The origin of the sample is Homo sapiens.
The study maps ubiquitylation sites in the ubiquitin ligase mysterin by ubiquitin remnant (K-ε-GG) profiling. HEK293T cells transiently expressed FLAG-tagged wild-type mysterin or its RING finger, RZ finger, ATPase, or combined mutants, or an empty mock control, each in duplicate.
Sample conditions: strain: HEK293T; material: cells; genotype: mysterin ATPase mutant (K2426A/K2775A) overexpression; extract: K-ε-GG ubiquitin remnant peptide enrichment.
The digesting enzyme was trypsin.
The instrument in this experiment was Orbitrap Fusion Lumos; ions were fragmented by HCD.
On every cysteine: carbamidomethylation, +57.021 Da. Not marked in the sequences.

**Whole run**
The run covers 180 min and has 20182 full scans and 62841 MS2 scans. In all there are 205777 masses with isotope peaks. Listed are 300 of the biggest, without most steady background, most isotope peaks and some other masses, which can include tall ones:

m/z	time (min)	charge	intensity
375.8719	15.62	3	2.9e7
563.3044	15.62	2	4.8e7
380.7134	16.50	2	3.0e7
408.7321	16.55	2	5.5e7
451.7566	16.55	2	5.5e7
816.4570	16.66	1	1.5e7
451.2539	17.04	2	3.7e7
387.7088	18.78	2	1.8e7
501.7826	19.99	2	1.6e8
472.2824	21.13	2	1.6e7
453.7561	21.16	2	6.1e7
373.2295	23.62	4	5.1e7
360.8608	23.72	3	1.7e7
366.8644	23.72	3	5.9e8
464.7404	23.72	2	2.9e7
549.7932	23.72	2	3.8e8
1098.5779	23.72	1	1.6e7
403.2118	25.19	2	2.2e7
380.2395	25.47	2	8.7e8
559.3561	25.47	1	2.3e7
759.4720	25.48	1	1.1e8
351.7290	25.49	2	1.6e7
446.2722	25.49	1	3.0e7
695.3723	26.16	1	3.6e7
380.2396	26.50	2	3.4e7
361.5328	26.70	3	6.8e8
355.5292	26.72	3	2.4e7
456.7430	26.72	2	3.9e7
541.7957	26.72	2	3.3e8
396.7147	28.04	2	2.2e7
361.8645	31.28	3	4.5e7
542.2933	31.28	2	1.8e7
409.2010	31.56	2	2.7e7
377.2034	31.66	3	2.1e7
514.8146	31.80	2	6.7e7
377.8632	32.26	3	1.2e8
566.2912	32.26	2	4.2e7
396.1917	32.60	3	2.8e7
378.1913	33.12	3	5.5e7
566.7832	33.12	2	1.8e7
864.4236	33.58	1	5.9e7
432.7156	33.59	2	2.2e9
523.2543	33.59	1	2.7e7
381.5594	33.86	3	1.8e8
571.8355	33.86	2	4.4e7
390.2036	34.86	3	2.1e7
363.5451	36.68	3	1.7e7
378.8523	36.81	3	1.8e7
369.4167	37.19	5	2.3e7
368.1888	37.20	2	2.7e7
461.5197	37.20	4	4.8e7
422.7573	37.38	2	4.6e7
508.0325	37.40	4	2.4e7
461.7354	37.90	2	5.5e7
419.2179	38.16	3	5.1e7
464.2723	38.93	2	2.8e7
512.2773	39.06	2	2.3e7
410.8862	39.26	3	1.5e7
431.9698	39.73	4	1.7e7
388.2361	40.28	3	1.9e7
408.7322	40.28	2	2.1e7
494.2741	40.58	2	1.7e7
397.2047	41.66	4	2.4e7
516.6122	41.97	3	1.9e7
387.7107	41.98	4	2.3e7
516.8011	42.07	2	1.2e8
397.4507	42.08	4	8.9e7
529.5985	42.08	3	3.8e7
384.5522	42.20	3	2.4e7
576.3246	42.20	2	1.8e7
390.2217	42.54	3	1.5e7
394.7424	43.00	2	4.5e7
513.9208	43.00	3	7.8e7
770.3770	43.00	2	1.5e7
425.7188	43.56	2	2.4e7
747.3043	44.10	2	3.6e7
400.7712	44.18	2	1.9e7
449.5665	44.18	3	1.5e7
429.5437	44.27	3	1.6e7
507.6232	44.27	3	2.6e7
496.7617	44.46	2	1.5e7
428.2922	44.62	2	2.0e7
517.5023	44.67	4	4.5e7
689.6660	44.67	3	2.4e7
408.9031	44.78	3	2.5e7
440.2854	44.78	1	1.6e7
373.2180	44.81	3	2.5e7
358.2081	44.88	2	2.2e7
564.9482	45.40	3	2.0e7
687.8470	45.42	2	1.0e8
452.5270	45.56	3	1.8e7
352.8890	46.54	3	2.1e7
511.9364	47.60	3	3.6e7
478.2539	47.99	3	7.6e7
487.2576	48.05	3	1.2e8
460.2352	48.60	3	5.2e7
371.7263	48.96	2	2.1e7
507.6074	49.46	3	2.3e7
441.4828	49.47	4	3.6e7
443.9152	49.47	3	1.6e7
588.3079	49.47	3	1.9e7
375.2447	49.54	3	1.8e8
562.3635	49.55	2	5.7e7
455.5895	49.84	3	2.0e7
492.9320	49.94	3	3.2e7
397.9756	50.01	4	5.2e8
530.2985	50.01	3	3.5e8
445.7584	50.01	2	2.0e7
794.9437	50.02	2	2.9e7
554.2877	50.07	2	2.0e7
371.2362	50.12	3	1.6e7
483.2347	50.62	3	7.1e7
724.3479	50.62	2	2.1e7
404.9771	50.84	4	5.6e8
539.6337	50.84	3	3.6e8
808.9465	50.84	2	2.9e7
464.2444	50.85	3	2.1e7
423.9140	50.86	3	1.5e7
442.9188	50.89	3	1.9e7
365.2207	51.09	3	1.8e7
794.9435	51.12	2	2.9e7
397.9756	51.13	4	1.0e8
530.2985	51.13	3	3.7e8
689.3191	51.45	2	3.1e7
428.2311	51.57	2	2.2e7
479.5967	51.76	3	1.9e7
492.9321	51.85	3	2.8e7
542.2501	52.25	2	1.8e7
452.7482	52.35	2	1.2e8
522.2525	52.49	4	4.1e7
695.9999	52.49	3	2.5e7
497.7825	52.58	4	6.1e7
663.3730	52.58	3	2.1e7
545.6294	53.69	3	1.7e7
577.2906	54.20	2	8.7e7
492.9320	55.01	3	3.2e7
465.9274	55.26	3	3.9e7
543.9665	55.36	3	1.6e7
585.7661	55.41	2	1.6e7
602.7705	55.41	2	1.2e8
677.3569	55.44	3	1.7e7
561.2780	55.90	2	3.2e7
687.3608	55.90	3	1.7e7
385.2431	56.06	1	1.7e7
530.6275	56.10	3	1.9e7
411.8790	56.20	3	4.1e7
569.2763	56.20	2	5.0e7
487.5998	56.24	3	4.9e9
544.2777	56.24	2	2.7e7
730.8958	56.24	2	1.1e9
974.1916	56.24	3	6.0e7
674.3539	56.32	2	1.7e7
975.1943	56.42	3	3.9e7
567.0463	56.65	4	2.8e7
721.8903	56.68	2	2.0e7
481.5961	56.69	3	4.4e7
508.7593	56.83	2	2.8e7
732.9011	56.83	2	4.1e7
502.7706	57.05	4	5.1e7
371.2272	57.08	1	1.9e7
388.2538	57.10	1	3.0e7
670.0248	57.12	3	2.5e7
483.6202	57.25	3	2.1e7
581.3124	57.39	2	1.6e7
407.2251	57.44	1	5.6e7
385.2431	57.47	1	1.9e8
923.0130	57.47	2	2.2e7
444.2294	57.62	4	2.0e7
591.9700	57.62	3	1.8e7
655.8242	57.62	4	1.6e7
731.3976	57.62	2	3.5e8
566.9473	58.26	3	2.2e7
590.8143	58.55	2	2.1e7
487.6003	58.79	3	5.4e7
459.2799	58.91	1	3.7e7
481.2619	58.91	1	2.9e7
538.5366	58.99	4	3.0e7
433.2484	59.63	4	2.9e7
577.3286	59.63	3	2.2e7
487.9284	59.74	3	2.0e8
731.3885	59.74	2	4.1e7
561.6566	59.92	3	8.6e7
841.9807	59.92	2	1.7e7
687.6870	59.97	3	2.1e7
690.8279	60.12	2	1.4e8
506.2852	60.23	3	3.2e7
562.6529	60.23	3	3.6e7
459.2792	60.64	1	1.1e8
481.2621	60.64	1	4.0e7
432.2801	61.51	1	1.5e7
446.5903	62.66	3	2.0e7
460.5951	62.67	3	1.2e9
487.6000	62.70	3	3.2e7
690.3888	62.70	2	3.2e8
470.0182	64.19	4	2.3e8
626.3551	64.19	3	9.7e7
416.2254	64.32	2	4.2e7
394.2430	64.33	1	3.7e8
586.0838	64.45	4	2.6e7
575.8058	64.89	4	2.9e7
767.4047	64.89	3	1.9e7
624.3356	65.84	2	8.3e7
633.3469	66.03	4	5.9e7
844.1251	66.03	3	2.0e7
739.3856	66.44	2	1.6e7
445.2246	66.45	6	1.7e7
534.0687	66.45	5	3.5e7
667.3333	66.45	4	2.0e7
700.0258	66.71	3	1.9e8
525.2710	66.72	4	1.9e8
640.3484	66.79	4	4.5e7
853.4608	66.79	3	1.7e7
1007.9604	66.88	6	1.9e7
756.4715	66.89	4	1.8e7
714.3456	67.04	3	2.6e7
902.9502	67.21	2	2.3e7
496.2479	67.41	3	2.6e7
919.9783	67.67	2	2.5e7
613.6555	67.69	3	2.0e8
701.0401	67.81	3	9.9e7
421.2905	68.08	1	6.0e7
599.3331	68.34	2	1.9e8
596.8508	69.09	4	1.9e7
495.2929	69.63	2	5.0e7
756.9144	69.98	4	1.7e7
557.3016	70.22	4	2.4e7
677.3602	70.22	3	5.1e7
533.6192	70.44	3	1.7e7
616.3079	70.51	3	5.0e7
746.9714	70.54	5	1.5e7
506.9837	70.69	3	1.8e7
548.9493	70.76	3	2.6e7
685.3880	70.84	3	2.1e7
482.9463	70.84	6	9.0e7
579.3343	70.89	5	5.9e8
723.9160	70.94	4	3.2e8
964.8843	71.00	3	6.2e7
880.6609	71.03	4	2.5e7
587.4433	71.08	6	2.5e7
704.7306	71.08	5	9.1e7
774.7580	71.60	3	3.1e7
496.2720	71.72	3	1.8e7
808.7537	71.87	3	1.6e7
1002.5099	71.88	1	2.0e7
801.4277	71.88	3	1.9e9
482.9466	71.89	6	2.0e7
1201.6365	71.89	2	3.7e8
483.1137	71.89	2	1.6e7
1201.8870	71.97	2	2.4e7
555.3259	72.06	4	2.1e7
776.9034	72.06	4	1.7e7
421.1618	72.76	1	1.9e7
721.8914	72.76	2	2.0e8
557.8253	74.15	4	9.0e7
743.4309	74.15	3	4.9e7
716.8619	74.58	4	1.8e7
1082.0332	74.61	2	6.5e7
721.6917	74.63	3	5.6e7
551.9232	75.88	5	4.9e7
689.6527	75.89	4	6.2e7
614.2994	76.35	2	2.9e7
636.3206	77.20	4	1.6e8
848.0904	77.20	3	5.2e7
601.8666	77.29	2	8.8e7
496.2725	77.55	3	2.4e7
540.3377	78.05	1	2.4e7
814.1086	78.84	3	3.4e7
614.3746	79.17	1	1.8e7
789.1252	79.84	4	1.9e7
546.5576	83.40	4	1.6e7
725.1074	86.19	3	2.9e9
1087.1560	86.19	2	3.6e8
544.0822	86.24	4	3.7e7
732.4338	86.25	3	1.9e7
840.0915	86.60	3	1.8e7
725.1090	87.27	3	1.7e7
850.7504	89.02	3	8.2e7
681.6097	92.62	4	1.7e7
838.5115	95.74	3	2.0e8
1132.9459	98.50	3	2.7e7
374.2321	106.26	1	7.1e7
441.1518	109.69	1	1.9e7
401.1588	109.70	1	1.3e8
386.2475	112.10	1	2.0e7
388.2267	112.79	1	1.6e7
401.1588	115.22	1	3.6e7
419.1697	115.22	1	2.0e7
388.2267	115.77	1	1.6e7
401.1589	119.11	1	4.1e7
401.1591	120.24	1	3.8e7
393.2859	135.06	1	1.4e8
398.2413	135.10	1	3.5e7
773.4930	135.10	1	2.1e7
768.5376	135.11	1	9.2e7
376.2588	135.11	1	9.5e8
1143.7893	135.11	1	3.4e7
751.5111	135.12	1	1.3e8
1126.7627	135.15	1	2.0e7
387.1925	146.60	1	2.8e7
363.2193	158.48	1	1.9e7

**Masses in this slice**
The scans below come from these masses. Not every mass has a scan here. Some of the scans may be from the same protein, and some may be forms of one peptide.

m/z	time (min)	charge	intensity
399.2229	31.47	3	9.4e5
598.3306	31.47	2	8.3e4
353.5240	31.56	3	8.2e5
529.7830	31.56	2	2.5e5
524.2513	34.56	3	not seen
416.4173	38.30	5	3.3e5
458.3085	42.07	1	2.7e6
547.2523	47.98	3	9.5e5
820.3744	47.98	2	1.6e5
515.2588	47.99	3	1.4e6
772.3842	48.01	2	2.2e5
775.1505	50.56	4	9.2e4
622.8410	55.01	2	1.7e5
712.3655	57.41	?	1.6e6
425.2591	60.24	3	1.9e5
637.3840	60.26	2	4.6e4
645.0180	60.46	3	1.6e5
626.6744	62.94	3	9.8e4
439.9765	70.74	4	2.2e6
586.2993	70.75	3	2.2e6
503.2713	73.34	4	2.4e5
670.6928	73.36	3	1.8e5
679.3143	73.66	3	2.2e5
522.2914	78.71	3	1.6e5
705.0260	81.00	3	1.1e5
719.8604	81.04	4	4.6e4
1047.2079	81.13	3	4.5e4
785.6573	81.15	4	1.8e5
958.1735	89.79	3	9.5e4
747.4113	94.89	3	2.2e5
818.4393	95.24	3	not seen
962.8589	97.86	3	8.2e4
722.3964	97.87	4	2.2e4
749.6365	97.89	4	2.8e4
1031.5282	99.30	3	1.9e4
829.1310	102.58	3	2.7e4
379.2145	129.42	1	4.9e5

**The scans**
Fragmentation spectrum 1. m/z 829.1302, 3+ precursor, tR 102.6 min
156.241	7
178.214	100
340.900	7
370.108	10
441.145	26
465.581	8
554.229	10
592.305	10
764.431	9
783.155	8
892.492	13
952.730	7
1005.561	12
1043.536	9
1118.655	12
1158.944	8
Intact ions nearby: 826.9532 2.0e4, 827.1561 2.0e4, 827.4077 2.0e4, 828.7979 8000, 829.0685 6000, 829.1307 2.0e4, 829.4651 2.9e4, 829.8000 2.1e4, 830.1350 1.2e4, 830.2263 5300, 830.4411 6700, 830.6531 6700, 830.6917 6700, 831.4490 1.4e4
Ion assignments:
* 764.43 = y6
* 892.49 = y7 +Q
* 1005.56 = y8 +L
* 1118.66 = y9 +L
Top hit: AALSSQQQQQLALLLQQFQTLK
ID confidence: 60%
Other contenders: none found
From: GRB10-interacting GYF protein 2 (GIGYF2, Q6Y7W6), if the peptide is right

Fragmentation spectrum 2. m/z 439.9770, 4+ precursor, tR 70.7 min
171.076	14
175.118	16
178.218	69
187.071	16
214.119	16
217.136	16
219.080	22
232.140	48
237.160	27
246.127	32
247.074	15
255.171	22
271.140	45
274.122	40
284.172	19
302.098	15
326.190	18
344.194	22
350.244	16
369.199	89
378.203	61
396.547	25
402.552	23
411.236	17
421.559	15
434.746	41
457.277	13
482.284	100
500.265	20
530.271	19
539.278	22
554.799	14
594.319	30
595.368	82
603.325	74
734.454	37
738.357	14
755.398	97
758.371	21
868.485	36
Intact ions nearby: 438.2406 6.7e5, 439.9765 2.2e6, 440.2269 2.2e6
Ion assignments:
* 175.12 = y1 +R
* 232.14 = y2 +G
* 369.20 = y3 +H
* 482.28 = y4 +L
* 595.37 = y5 +L
* 755.40 = y6 +C
* 378.20 = y6 2+
* 868.49 = y7 +L
* 434.75 = y7 2+
* 500.27 = y8 2+ +M
* 344.19 = b2 +TK[GG]
* 457.28 = b3 +L
* 758.37 = b6 +GED
* 187.07 = int(GE)
* 219.08 = int(DM-CO)
* 246.13 = int(LC-CO)
* 247.07 = int(DM)
* 274.12 = int(LC)
* 302.10 = int(GED)
Top hit: TK[GG]LGEDMLCLLHGR
ID confidence: 99%
Other contenders: none found
From: Inositol 1,4,5-trisphosphate receptor-interacting protein (ITPRIP, Q8IWB1)

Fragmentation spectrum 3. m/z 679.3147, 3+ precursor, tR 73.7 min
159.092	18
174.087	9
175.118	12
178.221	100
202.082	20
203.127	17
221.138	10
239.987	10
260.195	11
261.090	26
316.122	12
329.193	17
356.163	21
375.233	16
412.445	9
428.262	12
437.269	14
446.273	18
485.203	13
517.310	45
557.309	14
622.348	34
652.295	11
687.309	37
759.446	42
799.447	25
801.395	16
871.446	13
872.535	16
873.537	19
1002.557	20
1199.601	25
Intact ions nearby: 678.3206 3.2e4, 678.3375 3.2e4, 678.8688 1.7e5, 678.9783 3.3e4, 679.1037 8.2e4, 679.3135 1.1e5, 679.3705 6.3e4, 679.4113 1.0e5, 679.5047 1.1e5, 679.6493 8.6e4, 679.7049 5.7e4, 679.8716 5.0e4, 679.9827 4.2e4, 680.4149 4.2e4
Ion assignments:
* 175.12 = y1 +R
* 329.19 = y3 +GP
* 428.26 = y4 +V
* 557.31 = y5 +E
* 799.45 = y6 +K[GG]
* 1199.60 = y10
* 202.08 = b2 +NS
* 316.12 = b3 +N
* 174.09 = a2
* 159.09 = immonium W
Top hit: NSNMGFWDDAVK[GG]EVGPR
ID confidence: 99%
Other contenders: none found
From: GRB10-interacting GYF protein 2 (GIGYF2, Q6Y7W6)

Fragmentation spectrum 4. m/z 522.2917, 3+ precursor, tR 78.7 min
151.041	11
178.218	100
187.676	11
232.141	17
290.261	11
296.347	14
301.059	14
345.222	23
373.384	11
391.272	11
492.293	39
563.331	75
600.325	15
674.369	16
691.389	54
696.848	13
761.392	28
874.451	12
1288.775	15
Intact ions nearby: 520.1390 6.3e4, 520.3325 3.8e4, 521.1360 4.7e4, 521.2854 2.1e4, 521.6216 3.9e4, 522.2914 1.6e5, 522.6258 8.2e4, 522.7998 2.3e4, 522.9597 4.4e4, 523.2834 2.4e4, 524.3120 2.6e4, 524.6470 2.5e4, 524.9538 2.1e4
Ion assignments:
* 232.14 = y2 +GR
* 345.22 = y3 +L
* 492.29 = y4 +F
* 563.33 = y5 +A
* 691.39 = y6 +Q
* 761.39 = b7
* 674.37 = y6-NH3
Top hit: GVGK[GG]SAFLQAFLGR
ID confidence: 90%
Other contenders: none found
From: Mitochondrial Rho GTPase 2 (RHOT2, Q8IXI1)

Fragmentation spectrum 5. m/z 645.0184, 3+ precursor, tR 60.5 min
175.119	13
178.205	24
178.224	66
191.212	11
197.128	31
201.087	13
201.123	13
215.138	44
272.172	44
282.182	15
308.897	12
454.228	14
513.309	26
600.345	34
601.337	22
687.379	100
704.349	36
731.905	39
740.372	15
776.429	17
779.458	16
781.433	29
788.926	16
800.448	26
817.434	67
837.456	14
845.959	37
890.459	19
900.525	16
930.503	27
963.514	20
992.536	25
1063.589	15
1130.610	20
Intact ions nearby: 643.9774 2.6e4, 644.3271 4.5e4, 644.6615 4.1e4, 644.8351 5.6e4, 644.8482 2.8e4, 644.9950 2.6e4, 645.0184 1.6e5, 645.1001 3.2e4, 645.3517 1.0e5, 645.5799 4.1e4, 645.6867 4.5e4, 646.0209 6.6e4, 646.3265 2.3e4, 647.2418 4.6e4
Ion assignments:
* 175.12 = y1 +R
* 272.17 = y2 +P
* 513.31 = y4 +LQ
* 600.35 = y5 +S
* 687.38 = y6 +S
* 800.45 = y7 +L
* 963.51 = y8 +Y
* 731.91 = y11 2+ +KK[GG]E
* 781.43 = y12 2+ +V
* 845.96 = y13 2+ +E
* 837.46 = y13-NH3 2+
* 215.14 = a2
* 201.12 = int(LS)
Top hit: EIEVKK[GG]EYLSSLQPR
ID confidence: 50%
Other contenders: EIEVK[GG]KEYLSSLQPR - 50%
Localization is not certain.
From: THO complex subunit 5 (THOC5, Q13769)

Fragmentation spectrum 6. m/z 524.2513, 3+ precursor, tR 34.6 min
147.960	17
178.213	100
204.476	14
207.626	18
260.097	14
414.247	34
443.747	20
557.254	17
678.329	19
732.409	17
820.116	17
Ion assignments:
* 414.25 = y4
* 207.63 = y4 2+
* 557.25 = y12 2+
* 678.33 = y13 2+ +K[GG]
Top hit: SQK[GG]PEAGGCGAPAAR
ID confidence: 60%
Other contenders: none found
From: TBC1 domain family member 4 (TBC1D4, O60343), if the peptide is right

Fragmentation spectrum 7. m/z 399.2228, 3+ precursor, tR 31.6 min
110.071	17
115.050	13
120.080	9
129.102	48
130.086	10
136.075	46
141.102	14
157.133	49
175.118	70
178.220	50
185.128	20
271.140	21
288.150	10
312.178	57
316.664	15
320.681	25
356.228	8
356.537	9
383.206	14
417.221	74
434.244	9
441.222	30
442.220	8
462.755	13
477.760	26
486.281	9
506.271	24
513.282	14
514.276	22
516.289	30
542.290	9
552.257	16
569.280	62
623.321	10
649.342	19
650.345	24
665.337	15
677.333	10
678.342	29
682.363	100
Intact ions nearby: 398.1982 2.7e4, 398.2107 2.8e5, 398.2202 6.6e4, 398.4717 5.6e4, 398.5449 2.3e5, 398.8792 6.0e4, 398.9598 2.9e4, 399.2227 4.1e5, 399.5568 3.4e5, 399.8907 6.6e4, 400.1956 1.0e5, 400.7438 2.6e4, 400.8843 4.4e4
Ion assignments:
* 175.12 = y1 +R
* 312.18 = y2 +H
* 441.22 = y3 +E
* 569.28 = y4 +Q
* 682.36 = y5 +L
* 462.76 = y6 2+ +K[GG]
* 506.27 = y7 2+ +S
* 185.13 = b2 +LA
* 552.26 = y4-NH3
* 665.34 = y5-NH3
* 157.13 = a2
* 356.23 = int(K[GG]L)
* 110.07 = immonium H
Top hit: LASK[GG]LQEHR
ID confidence: 99%
Other contenders: none found
From: GRB10-interacting GYF protein 2 (GIGYF2, Q6Y7W6)

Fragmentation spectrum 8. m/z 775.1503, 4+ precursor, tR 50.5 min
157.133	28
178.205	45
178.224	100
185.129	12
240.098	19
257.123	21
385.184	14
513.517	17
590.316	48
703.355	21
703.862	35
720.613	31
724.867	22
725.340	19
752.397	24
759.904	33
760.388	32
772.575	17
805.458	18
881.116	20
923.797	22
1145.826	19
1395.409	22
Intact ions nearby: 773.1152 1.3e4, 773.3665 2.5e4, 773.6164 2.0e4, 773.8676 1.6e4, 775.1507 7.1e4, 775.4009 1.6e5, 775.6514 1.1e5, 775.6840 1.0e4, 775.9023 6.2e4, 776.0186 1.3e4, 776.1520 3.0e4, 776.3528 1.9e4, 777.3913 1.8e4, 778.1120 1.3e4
Ion assignments:
* 590.32 = y6
* 703.36 = y14 2+
* 759.90 = y15 2+ +L
* 185.13 = b2 +AL
* 157.13 = a2
* 385.18 = int(QQQ)
* 703.86 = y14 2+ isotope
Top hit: ALQQQQQQQQQK[GG]LSGWGNVSKPSGTTK
ID confidence: 55%
Other contenders: none found
From: GRB10-interacting GYF protein 2 (GIGYF2, Q6Y7W6), if the peptide is right

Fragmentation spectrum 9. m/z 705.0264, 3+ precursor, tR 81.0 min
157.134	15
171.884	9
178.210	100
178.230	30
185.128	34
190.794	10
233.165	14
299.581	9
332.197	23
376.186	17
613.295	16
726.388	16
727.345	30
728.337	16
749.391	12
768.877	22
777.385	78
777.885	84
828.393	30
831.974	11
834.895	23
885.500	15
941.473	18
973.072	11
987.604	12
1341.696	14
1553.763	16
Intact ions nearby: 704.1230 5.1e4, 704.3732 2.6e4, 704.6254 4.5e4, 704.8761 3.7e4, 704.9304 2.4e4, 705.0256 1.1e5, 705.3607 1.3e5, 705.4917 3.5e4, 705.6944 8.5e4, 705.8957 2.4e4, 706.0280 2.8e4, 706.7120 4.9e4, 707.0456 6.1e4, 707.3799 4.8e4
Ion assignments:
* 613.30 = y5
* 727.35 = y7 +GG
* 828.39 = y8 +T
* 941.47 = y9 +L
* 1341.70 = y12 +TGK[GG]
* 1553.76 = y14 +PD
* 777.39 = y14 2+
* 834.90 = y15 2+ +D
* 185.13 = b2 +LA
* 332.20 = b3 +F
* 768.88 = y14-NH3 2+
* 157.13 = a2
* 376.19 = int(FLD)
* 777.89 = y14 2+ isotope
Top hit: LAFLDPDTGK[GG]LTGGSFTMK
ID confidence: 99%
Other contenders: none found
From: PH-interacting protein (PHIP, Q8WWQ0)

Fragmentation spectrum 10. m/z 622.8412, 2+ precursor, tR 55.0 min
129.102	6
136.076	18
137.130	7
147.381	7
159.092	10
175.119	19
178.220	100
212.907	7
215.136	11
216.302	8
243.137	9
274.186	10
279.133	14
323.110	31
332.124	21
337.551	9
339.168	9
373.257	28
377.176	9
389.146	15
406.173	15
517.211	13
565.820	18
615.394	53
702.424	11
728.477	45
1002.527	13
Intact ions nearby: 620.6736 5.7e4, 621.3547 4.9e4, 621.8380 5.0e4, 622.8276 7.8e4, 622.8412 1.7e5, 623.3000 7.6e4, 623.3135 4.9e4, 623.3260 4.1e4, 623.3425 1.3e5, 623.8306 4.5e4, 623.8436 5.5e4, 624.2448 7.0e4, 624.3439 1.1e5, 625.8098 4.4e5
Ion assignments:
* 175.12 = y1 +R
* 274.19 = y2 +V
* 373.26 = y3 +V
* 615.39 = y4 +K[GG]
* 728.48 = y5 +I
* 332.12 = b3 +[Gln->pyro-Glu]-QGY
* 389.15 = b4 +G
* 406.17 = int(GYGQ)
* 136.08 = immonium Y
Top hit: [Gln->pyro-Glu]-QGYGQIK[GG]VVR
ID confidence: 99%
Other contenders: none found
From: Inositol 1,4,5-trisphosphate receptor-interacting protein (ITPRIP, Q8IWB1)

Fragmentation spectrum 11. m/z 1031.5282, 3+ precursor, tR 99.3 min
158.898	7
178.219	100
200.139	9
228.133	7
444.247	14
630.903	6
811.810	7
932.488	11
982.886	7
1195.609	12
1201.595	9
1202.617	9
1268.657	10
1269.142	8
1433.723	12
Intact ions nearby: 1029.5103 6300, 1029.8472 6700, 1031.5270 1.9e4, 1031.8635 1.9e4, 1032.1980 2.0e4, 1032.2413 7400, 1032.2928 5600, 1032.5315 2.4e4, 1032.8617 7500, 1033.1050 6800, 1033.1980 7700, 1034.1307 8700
Ion assignments:
* 444.25 = y4
* 932.49 = y8
* 1201.60 = y11 +PTA
* 1268.66 = y21 2+
* 228.13 = b2 +NI
* 1433.72 = y13-H2O
* 200.14 = a2
Top hit: NISELFYYAQK[GG]AVLHPTAPLYDPEAK
ID confidence: 60%
Other contenders: none found
From: Mitochondrial Rho GTPase 2 (RHOT2, Q8IXI1), if the peptide is right

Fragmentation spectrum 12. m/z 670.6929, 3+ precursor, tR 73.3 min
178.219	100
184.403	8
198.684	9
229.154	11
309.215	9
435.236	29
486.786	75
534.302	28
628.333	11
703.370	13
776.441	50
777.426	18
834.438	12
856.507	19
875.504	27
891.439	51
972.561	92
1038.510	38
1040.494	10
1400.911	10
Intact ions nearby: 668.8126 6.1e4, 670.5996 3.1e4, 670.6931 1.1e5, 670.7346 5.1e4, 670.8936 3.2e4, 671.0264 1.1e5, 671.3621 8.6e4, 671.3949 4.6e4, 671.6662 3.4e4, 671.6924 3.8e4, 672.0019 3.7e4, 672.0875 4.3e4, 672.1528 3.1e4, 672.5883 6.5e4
Ion assignments:
* 435.24 = y3 +PYR
* 534.30 = y4 +V
* 776.44 = y5 +K[GG]
* 875.50 = y6 +V
* 972.56 = y7 +P
* 486.79 = y7 2+
* 703.37 = b7
* 891.44 = b9 +MG
* 1038.51 = b10 +F
Top hit: KFGEAIGMGFPVK[GG]VPYR
ID confidence: 90%
Other contenders: none found
From: General transcription factor II-I (GTF2I, P78347)

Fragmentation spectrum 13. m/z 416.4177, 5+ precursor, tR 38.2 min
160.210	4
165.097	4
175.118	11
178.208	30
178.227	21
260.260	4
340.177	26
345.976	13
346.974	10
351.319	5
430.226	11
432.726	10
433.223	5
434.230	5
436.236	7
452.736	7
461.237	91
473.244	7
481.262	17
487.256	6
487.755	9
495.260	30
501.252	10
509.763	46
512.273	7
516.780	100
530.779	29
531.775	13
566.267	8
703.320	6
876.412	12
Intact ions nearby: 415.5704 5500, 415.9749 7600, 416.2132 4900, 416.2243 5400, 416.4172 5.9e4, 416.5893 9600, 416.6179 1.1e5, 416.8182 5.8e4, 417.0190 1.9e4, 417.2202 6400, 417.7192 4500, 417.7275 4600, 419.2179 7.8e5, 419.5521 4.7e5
Ion assignments: -
Top hit: none found

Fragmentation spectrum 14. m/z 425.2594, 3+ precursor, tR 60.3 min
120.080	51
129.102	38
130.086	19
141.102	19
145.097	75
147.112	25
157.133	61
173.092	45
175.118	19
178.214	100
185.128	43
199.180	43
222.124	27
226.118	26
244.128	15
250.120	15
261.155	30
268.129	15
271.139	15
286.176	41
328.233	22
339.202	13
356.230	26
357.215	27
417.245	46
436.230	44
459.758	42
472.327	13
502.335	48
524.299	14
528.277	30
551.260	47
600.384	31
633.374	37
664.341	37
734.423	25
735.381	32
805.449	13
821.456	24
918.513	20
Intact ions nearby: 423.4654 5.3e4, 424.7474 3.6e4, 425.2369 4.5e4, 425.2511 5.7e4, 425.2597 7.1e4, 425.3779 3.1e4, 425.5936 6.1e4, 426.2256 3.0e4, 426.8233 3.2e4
Ion assignments:
* 147.11 = y1 +K
* 261.16 = y2 +N
* 417.25 = y4 +GV
* 805.45 = y7 +LFQ
* 524.30 = y8 2+ +K[GG]
* 129.10 = y1-H2O
* 130.09 = y1-NH3
* 244.13 = y2-NH3
* 528.28 = y5-NH3
* 356.23 = b5-H2O 2+
* 199.18 = a2
* 271.14 = int(GVN)
* 120.08 = immonium F
Top hit: LLK[GG]LFQGVNK
ID confidence: 99%
Other contenders: none found
From: GRB10-interacting GYF protein 2 (GIGYF2, Q6Y7W6)

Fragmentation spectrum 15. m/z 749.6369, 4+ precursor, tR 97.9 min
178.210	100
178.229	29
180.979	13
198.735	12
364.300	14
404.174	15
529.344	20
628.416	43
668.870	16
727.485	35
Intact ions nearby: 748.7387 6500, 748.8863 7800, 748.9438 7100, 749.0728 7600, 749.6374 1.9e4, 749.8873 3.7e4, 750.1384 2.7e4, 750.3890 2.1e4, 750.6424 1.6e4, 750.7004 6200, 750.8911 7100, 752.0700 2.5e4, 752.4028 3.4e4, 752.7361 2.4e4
Ion assignments:
* 529.34 = y5
* 628.42 = y6 +V
* 727.49 = y7 +V
Top hit: MFDK[GG]QQANTIFWSPQGQFVVLAGLR
ID confidence: 60%
Other contenders: none found
From: Eukaryotic translation initiation factor 3 subunit B (EIF3B, P55884), if the peptide is right

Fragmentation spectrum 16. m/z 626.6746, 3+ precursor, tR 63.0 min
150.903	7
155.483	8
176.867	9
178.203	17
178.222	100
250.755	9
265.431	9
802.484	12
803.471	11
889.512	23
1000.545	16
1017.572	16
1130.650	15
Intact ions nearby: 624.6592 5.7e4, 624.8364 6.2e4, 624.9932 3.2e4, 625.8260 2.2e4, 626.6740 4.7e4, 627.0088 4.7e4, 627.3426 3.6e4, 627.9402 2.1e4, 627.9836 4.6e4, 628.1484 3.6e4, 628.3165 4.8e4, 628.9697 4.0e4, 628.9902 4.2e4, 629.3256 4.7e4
Ion assignments:
* 802.48 = y6
* 889.51 = y7 +S
* 1017.57 = y8 +Q
* 1130.65 = y9 +L
* 1000.55 = y8-NH3
Top hit: QAFSTAAALQSAK[GG]TQIK
ID confidence: 85%
Other contenders: none found
From: TBC1 domain family member 4 (TBC1D4, O60343)

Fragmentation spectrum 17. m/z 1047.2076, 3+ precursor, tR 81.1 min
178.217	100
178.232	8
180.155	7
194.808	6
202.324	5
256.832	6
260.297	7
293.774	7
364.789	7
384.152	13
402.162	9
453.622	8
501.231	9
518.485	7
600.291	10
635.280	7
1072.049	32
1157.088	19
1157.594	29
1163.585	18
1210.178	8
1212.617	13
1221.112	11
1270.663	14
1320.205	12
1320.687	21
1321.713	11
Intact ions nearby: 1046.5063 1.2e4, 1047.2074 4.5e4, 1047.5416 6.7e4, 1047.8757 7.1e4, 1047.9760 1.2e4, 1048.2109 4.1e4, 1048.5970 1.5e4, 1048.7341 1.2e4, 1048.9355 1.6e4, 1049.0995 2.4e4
Ion assignments:
* 1163.59 = y10
* 1072.05 = y18 2+
* 1157.09 = y20 2+ +GL
* 1221.11 = y21 2+ +Q
* 1270.66 = y22 2+ +V
* 1320.21 = y23 2+ +V
* 402.16 = b4
* 501.23 = b5 +V
* 600.29 = b6 +V
* 1212.62 = y21-NH3 2+
* 384.15 = b4-H2O
* 1157.59 = y20 2+ isotope
Top hit: DQSAVVVQGLPEGVAFK[GG]HPENYDLATLK
ID confidence: 90%
Other contenders: none found
From: General transcription factor II-I (GTF2I, P78347)

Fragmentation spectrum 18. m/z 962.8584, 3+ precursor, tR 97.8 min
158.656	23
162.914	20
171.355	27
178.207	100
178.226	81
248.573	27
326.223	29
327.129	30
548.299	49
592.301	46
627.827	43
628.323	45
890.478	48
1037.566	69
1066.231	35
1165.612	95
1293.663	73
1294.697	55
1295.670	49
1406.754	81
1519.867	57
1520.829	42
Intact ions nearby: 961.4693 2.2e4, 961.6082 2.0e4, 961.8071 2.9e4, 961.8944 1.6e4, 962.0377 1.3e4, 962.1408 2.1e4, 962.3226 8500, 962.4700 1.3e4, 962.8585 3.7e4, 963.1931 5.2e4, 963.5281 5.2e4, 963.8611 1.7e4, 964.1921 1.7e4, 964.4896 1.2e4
Ion assignments:
* 548.30 = y3 +K[GG]MR
* 890.48 = y6 +QTL
* 1037.57 = y7 +F
* 1165.61 = y8 +Q
* 1293.66 = y9 +Q
* 1406.75 = y10 +L
* 1519.87 = y11 +L
Top hit: AALSSQQQQQLALLLQQFQTLK[GG]MR
ID confidence: 90%
Other contenders: none found
From: GRB10-interacting GYF protein 2 (GIGYF2, Q6Y7W6)

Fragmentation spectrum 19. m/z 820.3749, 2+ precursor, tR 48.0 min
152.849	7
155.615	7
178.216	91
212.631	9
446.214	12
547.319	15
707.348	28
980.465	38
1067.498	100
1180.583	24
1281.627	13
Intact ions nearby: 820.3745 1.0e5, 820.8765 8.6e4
Ion assignments:
* 547.32 = y4
* 707.35 = y5 +C
* 980.47 = y7 +CI
* 1067.50 = y8 +S
* 1180.58 = y9 +L
* 1281.63 = y10 +T
Top hit: ADGDTLSCICGK[GG]TK
ID confidence: 85%
Other contenders: ADGDTLSCICGKTK[GG] - 5%
Localization is not certain.
From: Inositol 1,4,5-trisphosphate receptor-interacting protein (ITPRIP, Q8IWB1)

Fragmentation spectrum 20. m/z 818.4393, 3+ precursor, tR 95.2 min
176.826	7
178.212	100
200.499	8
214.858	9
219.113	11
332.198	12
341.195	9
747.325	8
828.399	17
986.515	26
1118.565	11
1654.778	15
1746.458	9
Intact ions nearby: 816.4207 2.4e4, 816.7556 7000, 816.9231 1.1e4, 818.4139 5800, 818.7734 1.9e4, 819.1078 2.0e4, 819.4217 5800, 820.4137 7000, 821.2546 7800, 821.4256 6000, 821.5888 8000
Ion assignments:
* 986.52 = y7
* 1654.78 = y13
* 219.11 = b2 +AF
* 332.20 = b3 +L
Top hit: AFLVGIVVPDPEVMPSWAQK[GG]R
ID confidence: 60%
Other contenders: none found
From: Long-chain-fatty-acid--CoA ligase 6 (ACSL6, Q9UKU0), if the peptide is right

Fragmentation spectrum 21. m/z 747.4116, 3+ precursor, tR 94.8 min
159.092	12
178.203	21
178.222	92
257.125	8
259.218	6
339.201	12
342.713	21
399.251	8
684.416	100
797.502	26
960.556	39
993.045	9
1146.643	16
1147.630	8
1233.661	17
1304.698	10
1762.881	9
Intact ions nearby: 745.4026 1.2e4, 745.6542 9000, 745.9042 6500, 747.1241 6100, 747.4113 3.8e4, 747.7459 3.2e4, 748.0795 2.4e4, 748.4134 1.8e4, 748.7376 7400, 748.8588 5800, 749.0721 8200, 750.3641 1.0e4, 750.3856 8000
Ion assignments:
* 684.42 = y5
* 342.71 = y5 2+
* 797.50 = y6 +L
* 399.25 = y6 2+
* 960.56 = y7 +Y
* 1146.64 = y8 +W
* 1233.66 = y9 +S
* 1304.70 = y10 +A
* 257.13 = b3 +AGQ
* 339.20 = int(QPL)
* 159.09 = immonium W
Top hit: AGQPLQLLDASWYLPK[GG]LGR
ID confidence: 90%
Other contenders: none found
From: 3-mercaptopyruvate sulfurtransferase (MPST, P25325)

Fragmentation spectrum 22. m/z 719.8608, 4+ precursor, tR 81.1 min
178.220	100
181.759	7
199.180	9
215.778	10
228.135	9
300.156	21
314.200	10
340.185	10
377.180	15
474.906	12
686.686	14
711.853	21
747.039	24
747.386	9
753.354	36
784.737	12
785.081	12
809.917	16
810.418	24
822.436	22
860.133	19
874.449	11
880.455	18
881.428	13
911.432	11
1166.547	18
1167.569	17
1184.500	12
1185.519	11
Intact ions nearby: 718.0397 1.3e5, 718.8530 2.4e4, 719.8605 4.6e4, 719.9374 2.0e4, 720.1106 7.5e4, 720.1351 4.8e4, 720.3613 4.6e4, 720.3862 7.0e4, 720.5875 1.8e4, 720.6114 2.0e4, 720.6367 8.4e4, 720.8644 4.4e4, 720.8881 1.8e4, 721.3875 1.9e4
Ion assignments:
* 753.35 = y7
* 377.18 = y7 2+
* 911.43 = y9 +SA
* 228.14 = b2 +LN
Top hit: LNNDPGWK[GG]NLTVILSDASAPGEGEHK
ID confidence: 60%
Other contenders: none found
From: 5'-3' exoribonuclease 2 (XRN2, Q9H0D6), if the peptide is right

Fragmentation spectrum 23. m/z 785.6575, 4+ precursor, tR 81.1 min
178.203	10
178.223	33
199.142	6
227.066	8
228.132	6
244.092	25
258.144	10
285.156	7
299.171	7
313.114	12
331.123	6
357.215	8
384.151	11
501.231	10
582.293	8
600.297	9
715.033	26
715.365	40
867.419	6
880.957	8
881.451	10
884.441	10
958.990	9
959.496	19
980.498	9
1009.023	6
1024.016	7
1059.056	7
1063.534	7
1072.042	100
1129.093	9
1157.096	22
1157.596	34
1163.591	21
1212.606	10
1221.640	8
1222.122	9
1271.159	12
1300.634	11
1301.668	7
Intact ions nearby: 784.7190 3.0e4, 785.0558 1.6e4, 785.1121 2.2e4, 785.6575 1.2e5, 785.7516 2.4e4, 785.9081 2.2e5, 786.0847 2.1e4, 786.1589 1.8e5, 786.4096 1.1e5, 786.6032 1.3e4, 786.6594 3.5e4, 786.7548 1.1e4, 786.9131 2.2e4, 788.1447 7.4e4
Same neutral mass as scan 17, in a different charge state and at about the same time. Shared peaks include that scan's b5, b6, y10, y18 2+ and y20 2+.
Ion assignments:
* 1163.59 = y10
* 582.29 = y10 2+
* 1300.63 = y11 +H
* 880.96 = y14 2+ +AFK[GG]
* 958.99 = y16 2+ +GV
* 1072.04 = y18 2+ +PE
* 715.03 = y18 3+
* 1157.10 = y20 2+ +GL
* 244.09 = b2 +DQ
* 331.12 = b3 +S
* 501.23 = b5 +AV
* 600.30 = b6 +V
* 884.44 = b9 +VQG
* 1063.53 = y18-NH3 2+
* 1212.61 = y21-NH3 2+
* 227.07 = b2-NH3
* 313.11 = b3-H2O
* 384.15 = b4-H2O
* 867.42 = b9-NH3
* 980.50 = b10-NH3
* 199.14 = int(VV)
* 228.13 = int(VQ)
* 258.14 = int(SAV)
* 285.16 = int(VQG)
* 299.17 = int(QGL)
* 357.22 = int(SAVV)
* 715.37 = y18 3+ isotope
* 959.50 = y16 2+ isotope
* 1157.60 = y20 2+ isotope
Top hit: DQSAVVVQGLPEGVAFK[GG]HPENYDLATLK
ID confidence: 90%
Other contenders: none found
From: General transcription factor II-I (GTF2I, P78347)

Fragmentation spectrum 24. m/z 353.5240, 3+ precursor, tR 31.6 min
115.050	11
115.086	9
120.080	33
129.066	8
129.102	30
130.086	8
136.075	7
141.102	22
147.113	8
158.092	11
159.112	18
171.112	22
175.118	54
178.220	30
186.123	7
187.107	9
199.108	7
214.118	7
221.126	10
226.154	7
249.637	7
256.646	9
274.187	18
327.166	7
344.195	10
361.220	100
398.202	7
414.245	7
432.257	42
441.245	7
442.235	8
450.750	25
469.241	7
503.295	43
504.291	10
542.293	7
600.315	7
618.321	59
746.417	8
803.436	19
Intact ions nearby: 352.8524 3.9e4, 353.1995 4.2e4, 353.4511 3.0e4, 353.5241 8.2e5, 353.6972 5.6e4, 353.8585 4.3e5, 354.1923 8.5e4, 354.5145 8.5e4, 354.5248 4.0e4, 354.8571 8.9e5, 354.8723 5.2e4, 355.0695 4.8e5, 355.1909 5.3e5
Ion assignments:
* 175.12 = y1 +R
* 274.19 = y2 +V
* 361.22 = y3 +S
* 432.26 = y4 +A
* 503.30 = y5 +A
* 618.32 = y6 +D
* 199.11 = b2 +TP
* 441.25 = b3 +K[GG]
* 221.13 = b3 2+
* 158.09 = y1-NH3
* 344.20 = y3-NH3
* 414.25 = y4-H2O
* 600.32 = y6-H2O
* 171.11 = a2
* 159.11 = int(SV-CO)
* 187.11 = int(SV)
Top hit: TPK[GG]DAASVR
ID confidence: 99%
Other contenders: none found
From: Ran-binding protein 9 (RANBP9, Q96S59)

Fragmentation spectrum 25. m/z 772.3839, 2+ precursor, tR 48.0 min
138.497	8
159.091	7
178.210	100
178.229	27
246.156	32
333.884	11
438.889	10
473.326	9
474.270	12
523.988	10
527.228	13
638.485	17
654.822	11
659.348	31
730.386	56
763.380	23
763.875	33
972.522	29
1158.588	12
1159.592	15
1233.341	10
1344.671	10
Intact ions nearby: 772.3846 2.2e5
Ion assignments:
* 246.16 = y2 +AR
* 474.27 = y4 +LD
* 659.35 = y6 +GQ
* 730.39 = y7 +A
* 972.52 = y8 +K[GG]
* 1158.59 = y9 +W
* 1344.67 = y11 +AD
* 763.38 = precursor-H2O 2+
* 763.88 = precursor-NH3 2+
* 159.09 = immonium W
* 1159.59 = y9 isotope
Top hit: QAADWK[GG]AGQLDAR
ID confidence: 99%
Other contenders: none found
From: Inositol 1,4,5-trisphosphate receptor-interacting protein (ITPRIP, Q8IWB1)

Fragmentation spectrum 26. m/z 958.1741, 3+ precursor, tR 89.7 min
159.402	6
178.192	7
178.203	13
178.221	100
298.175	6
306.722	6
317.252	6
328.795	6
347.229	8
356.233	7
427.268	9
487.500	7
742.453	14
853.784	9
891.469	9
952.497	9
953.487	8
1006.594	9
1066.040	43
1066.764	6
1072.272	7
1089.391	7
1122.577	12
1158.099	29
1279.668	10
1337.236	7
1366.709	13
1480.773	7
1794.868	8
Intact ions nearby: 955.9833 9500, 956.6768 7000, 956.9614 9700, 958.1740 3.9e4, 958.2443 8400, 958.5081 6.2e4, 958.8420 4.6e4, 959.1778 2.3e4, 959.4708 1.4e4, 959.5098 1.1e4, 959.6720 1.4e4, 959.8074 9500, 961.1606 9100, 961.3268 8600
Ion assignments:
* 347.23 = y3 +LSK
* 1006.59 = y9
* 1066.04 = y19 2+
* 1122.58 = y20 2+ +L
* 1158.10 = y21 2+ +A
* 742.45 = b6
* 298.18 = b3-H2O
* 952.50 = precursor-NH3 3+
* 427.27 = int(LK[GG]A)
Top hit: TTLK[GG]ALPEGACHLSCLQIASFLLSK
ID confidence: 60%
Other contenders: none found
From: Inositol 1,4,5-trisphosphate receptor-interacting protein (ITPRIP, Q8IWB1), if the peptide is right

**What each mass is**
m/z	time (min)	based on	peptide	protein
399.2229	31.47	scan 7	LASK[GG]LQEHR	GIGYF2
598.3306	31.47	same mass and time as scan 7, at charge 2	LASK[GG]LQEHR	GIGYF2
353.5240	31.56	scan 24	TPK[GG]DAASVR	RANBP9
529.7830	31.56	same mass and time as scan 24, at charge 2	TPK[GG]DAASVR	RANBP9
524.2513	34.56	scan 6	SQK[GG]PEAGGCGAPAAR (uncertain)	TBC1D4, if the peptide is right
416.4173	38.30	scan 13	not assigned	-
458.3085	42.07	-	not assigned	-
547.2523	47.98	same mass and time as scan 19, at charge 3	ADGDTLSCICGK[GG]TK (site uncertain)	ITPRIP
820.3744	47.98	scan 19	ADGDTLSCICGK[GG]TK (site uncertain)	ITPRIP
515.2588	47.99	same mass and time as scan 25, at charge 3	QAADWK[GG]AGQLDAR	ITPRIP
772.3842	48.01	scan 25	QAADWK[GG]AGQLDAR	ITPRIP
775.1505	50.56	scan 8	ALQQQQQQQQQK[GG]LSGWGNVSKPSGTTK (uncertain)	GIGYF2, if the peptide is right
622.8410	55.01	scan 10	[Gln->pyro-Glu]-QGYGQIK[GG]VVR	ITPRIP
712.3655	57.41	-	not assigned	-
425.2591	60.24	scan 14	LLK[GG]LFQGVNK	GIGYF2
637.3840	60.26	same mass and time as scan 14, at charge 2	LLK[GG]LFQGVNK	GIGYF2
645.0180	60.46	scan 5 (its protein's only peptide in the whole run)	EIEVKK[GG]EYLSSLQPR (site uncertain)	THOC5 (rests on one peptide)
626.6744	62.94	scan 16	QAFSTAAALQSAK[GG]TQIK	TBC1D4
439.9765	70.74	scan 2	TK[GG]LGEDMLCLLHGR	ITPRIP
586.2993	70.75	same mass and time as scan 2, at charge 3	TK[GG]LGEDMLCLLHGR	ITPRIP
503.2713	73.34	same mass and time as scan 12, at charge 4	KFGEAIGMGFPVK[GG]VPYR	GTF2I
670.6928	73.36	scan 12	KFGEAIGMGFPVK[GG]VPYR	GTF2I
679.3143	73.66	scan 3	NSNMGFWDDAVK[GG]EVGPR	GIGYF2
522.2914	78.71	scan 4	GVGK[GG]SAFLQAFLGR	RHOT2
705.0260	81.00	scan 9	LAFLDPDTGK[GG]LTGGSFTMK	PHIP
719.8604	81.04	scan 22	LNNDPGWK[GG]NLTVILSDASAPGEGEHK (uncertain)	XRN2, if the peptide is right
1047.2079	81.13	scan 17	DQSAVVVQGLPEGVAFK[GG]HPENYDLATLK	GTF2I
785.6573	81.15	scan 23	DQSAVVVQGLPEGVAFK[GG]HPENYDLATLK	GTF2I
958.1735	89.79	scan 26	TTLK[GG]ALPEGACHLSCLQIASFLLSK (uncertain)	ITPRIP, if the peptide is right
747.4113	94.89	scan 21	AGQPLQLLDASWYLPK[GG]LGR	MPST
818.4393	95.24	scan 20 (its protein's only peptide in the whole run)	AFLVGIVVPDPEVMPSWAQK[GG]R (uncertain)	ACSL6, if the peptide is right (rests on one peptide)
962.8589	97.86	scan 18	AALSSQQQQQLALLLQQFQTLK[GG]MR	GIGYF2
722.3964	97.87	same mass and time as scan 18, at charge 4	AALSSQQQQQLALLLQQFQTLK[GG]MR	GIGYF2
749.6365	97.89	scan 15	MFDK[GG]QQANTIFWSPQGQFVVLAGLR (uncertain)	EIF3B, if the peptide is right
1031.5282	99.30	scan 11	NISELFYYAQK[GG]AVLHPTAPLYDPEAK (uncertain)	RHOT2, if the peptide is right
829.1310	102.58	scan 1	AALSSQQQQQLALLLQQFQTLK (uncertain)	GIGYF2, if the peptide is right
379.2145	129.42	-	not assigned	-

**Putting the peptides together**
- Scans 2, 10, 19 and 25: 4 peptides of Inositol 1,4,5-trisphosphate receptor-interacting protein (ITPRIP, Q8IWB1). These scans cover residues 238-273 and 445-457 of its 547 residues. Scan 26 may belong here too.
- Scans 3, 7, 14 and 18: 4 peptides of GRB10-interacting GYF protein 2 (GIGYF2, Q6Y7W6). These scans cover residues 512-520, 646-669, 1073-1089 and 1121-1130 of its 1299 residues. Scans 1 and 8 may belong here too.
- Scans 12, 17 and 23: 2 peptides of General transcription factor II-I (GTF2I, P78347). These scans cover residues 144-171 and 879-895 of its 998 residues.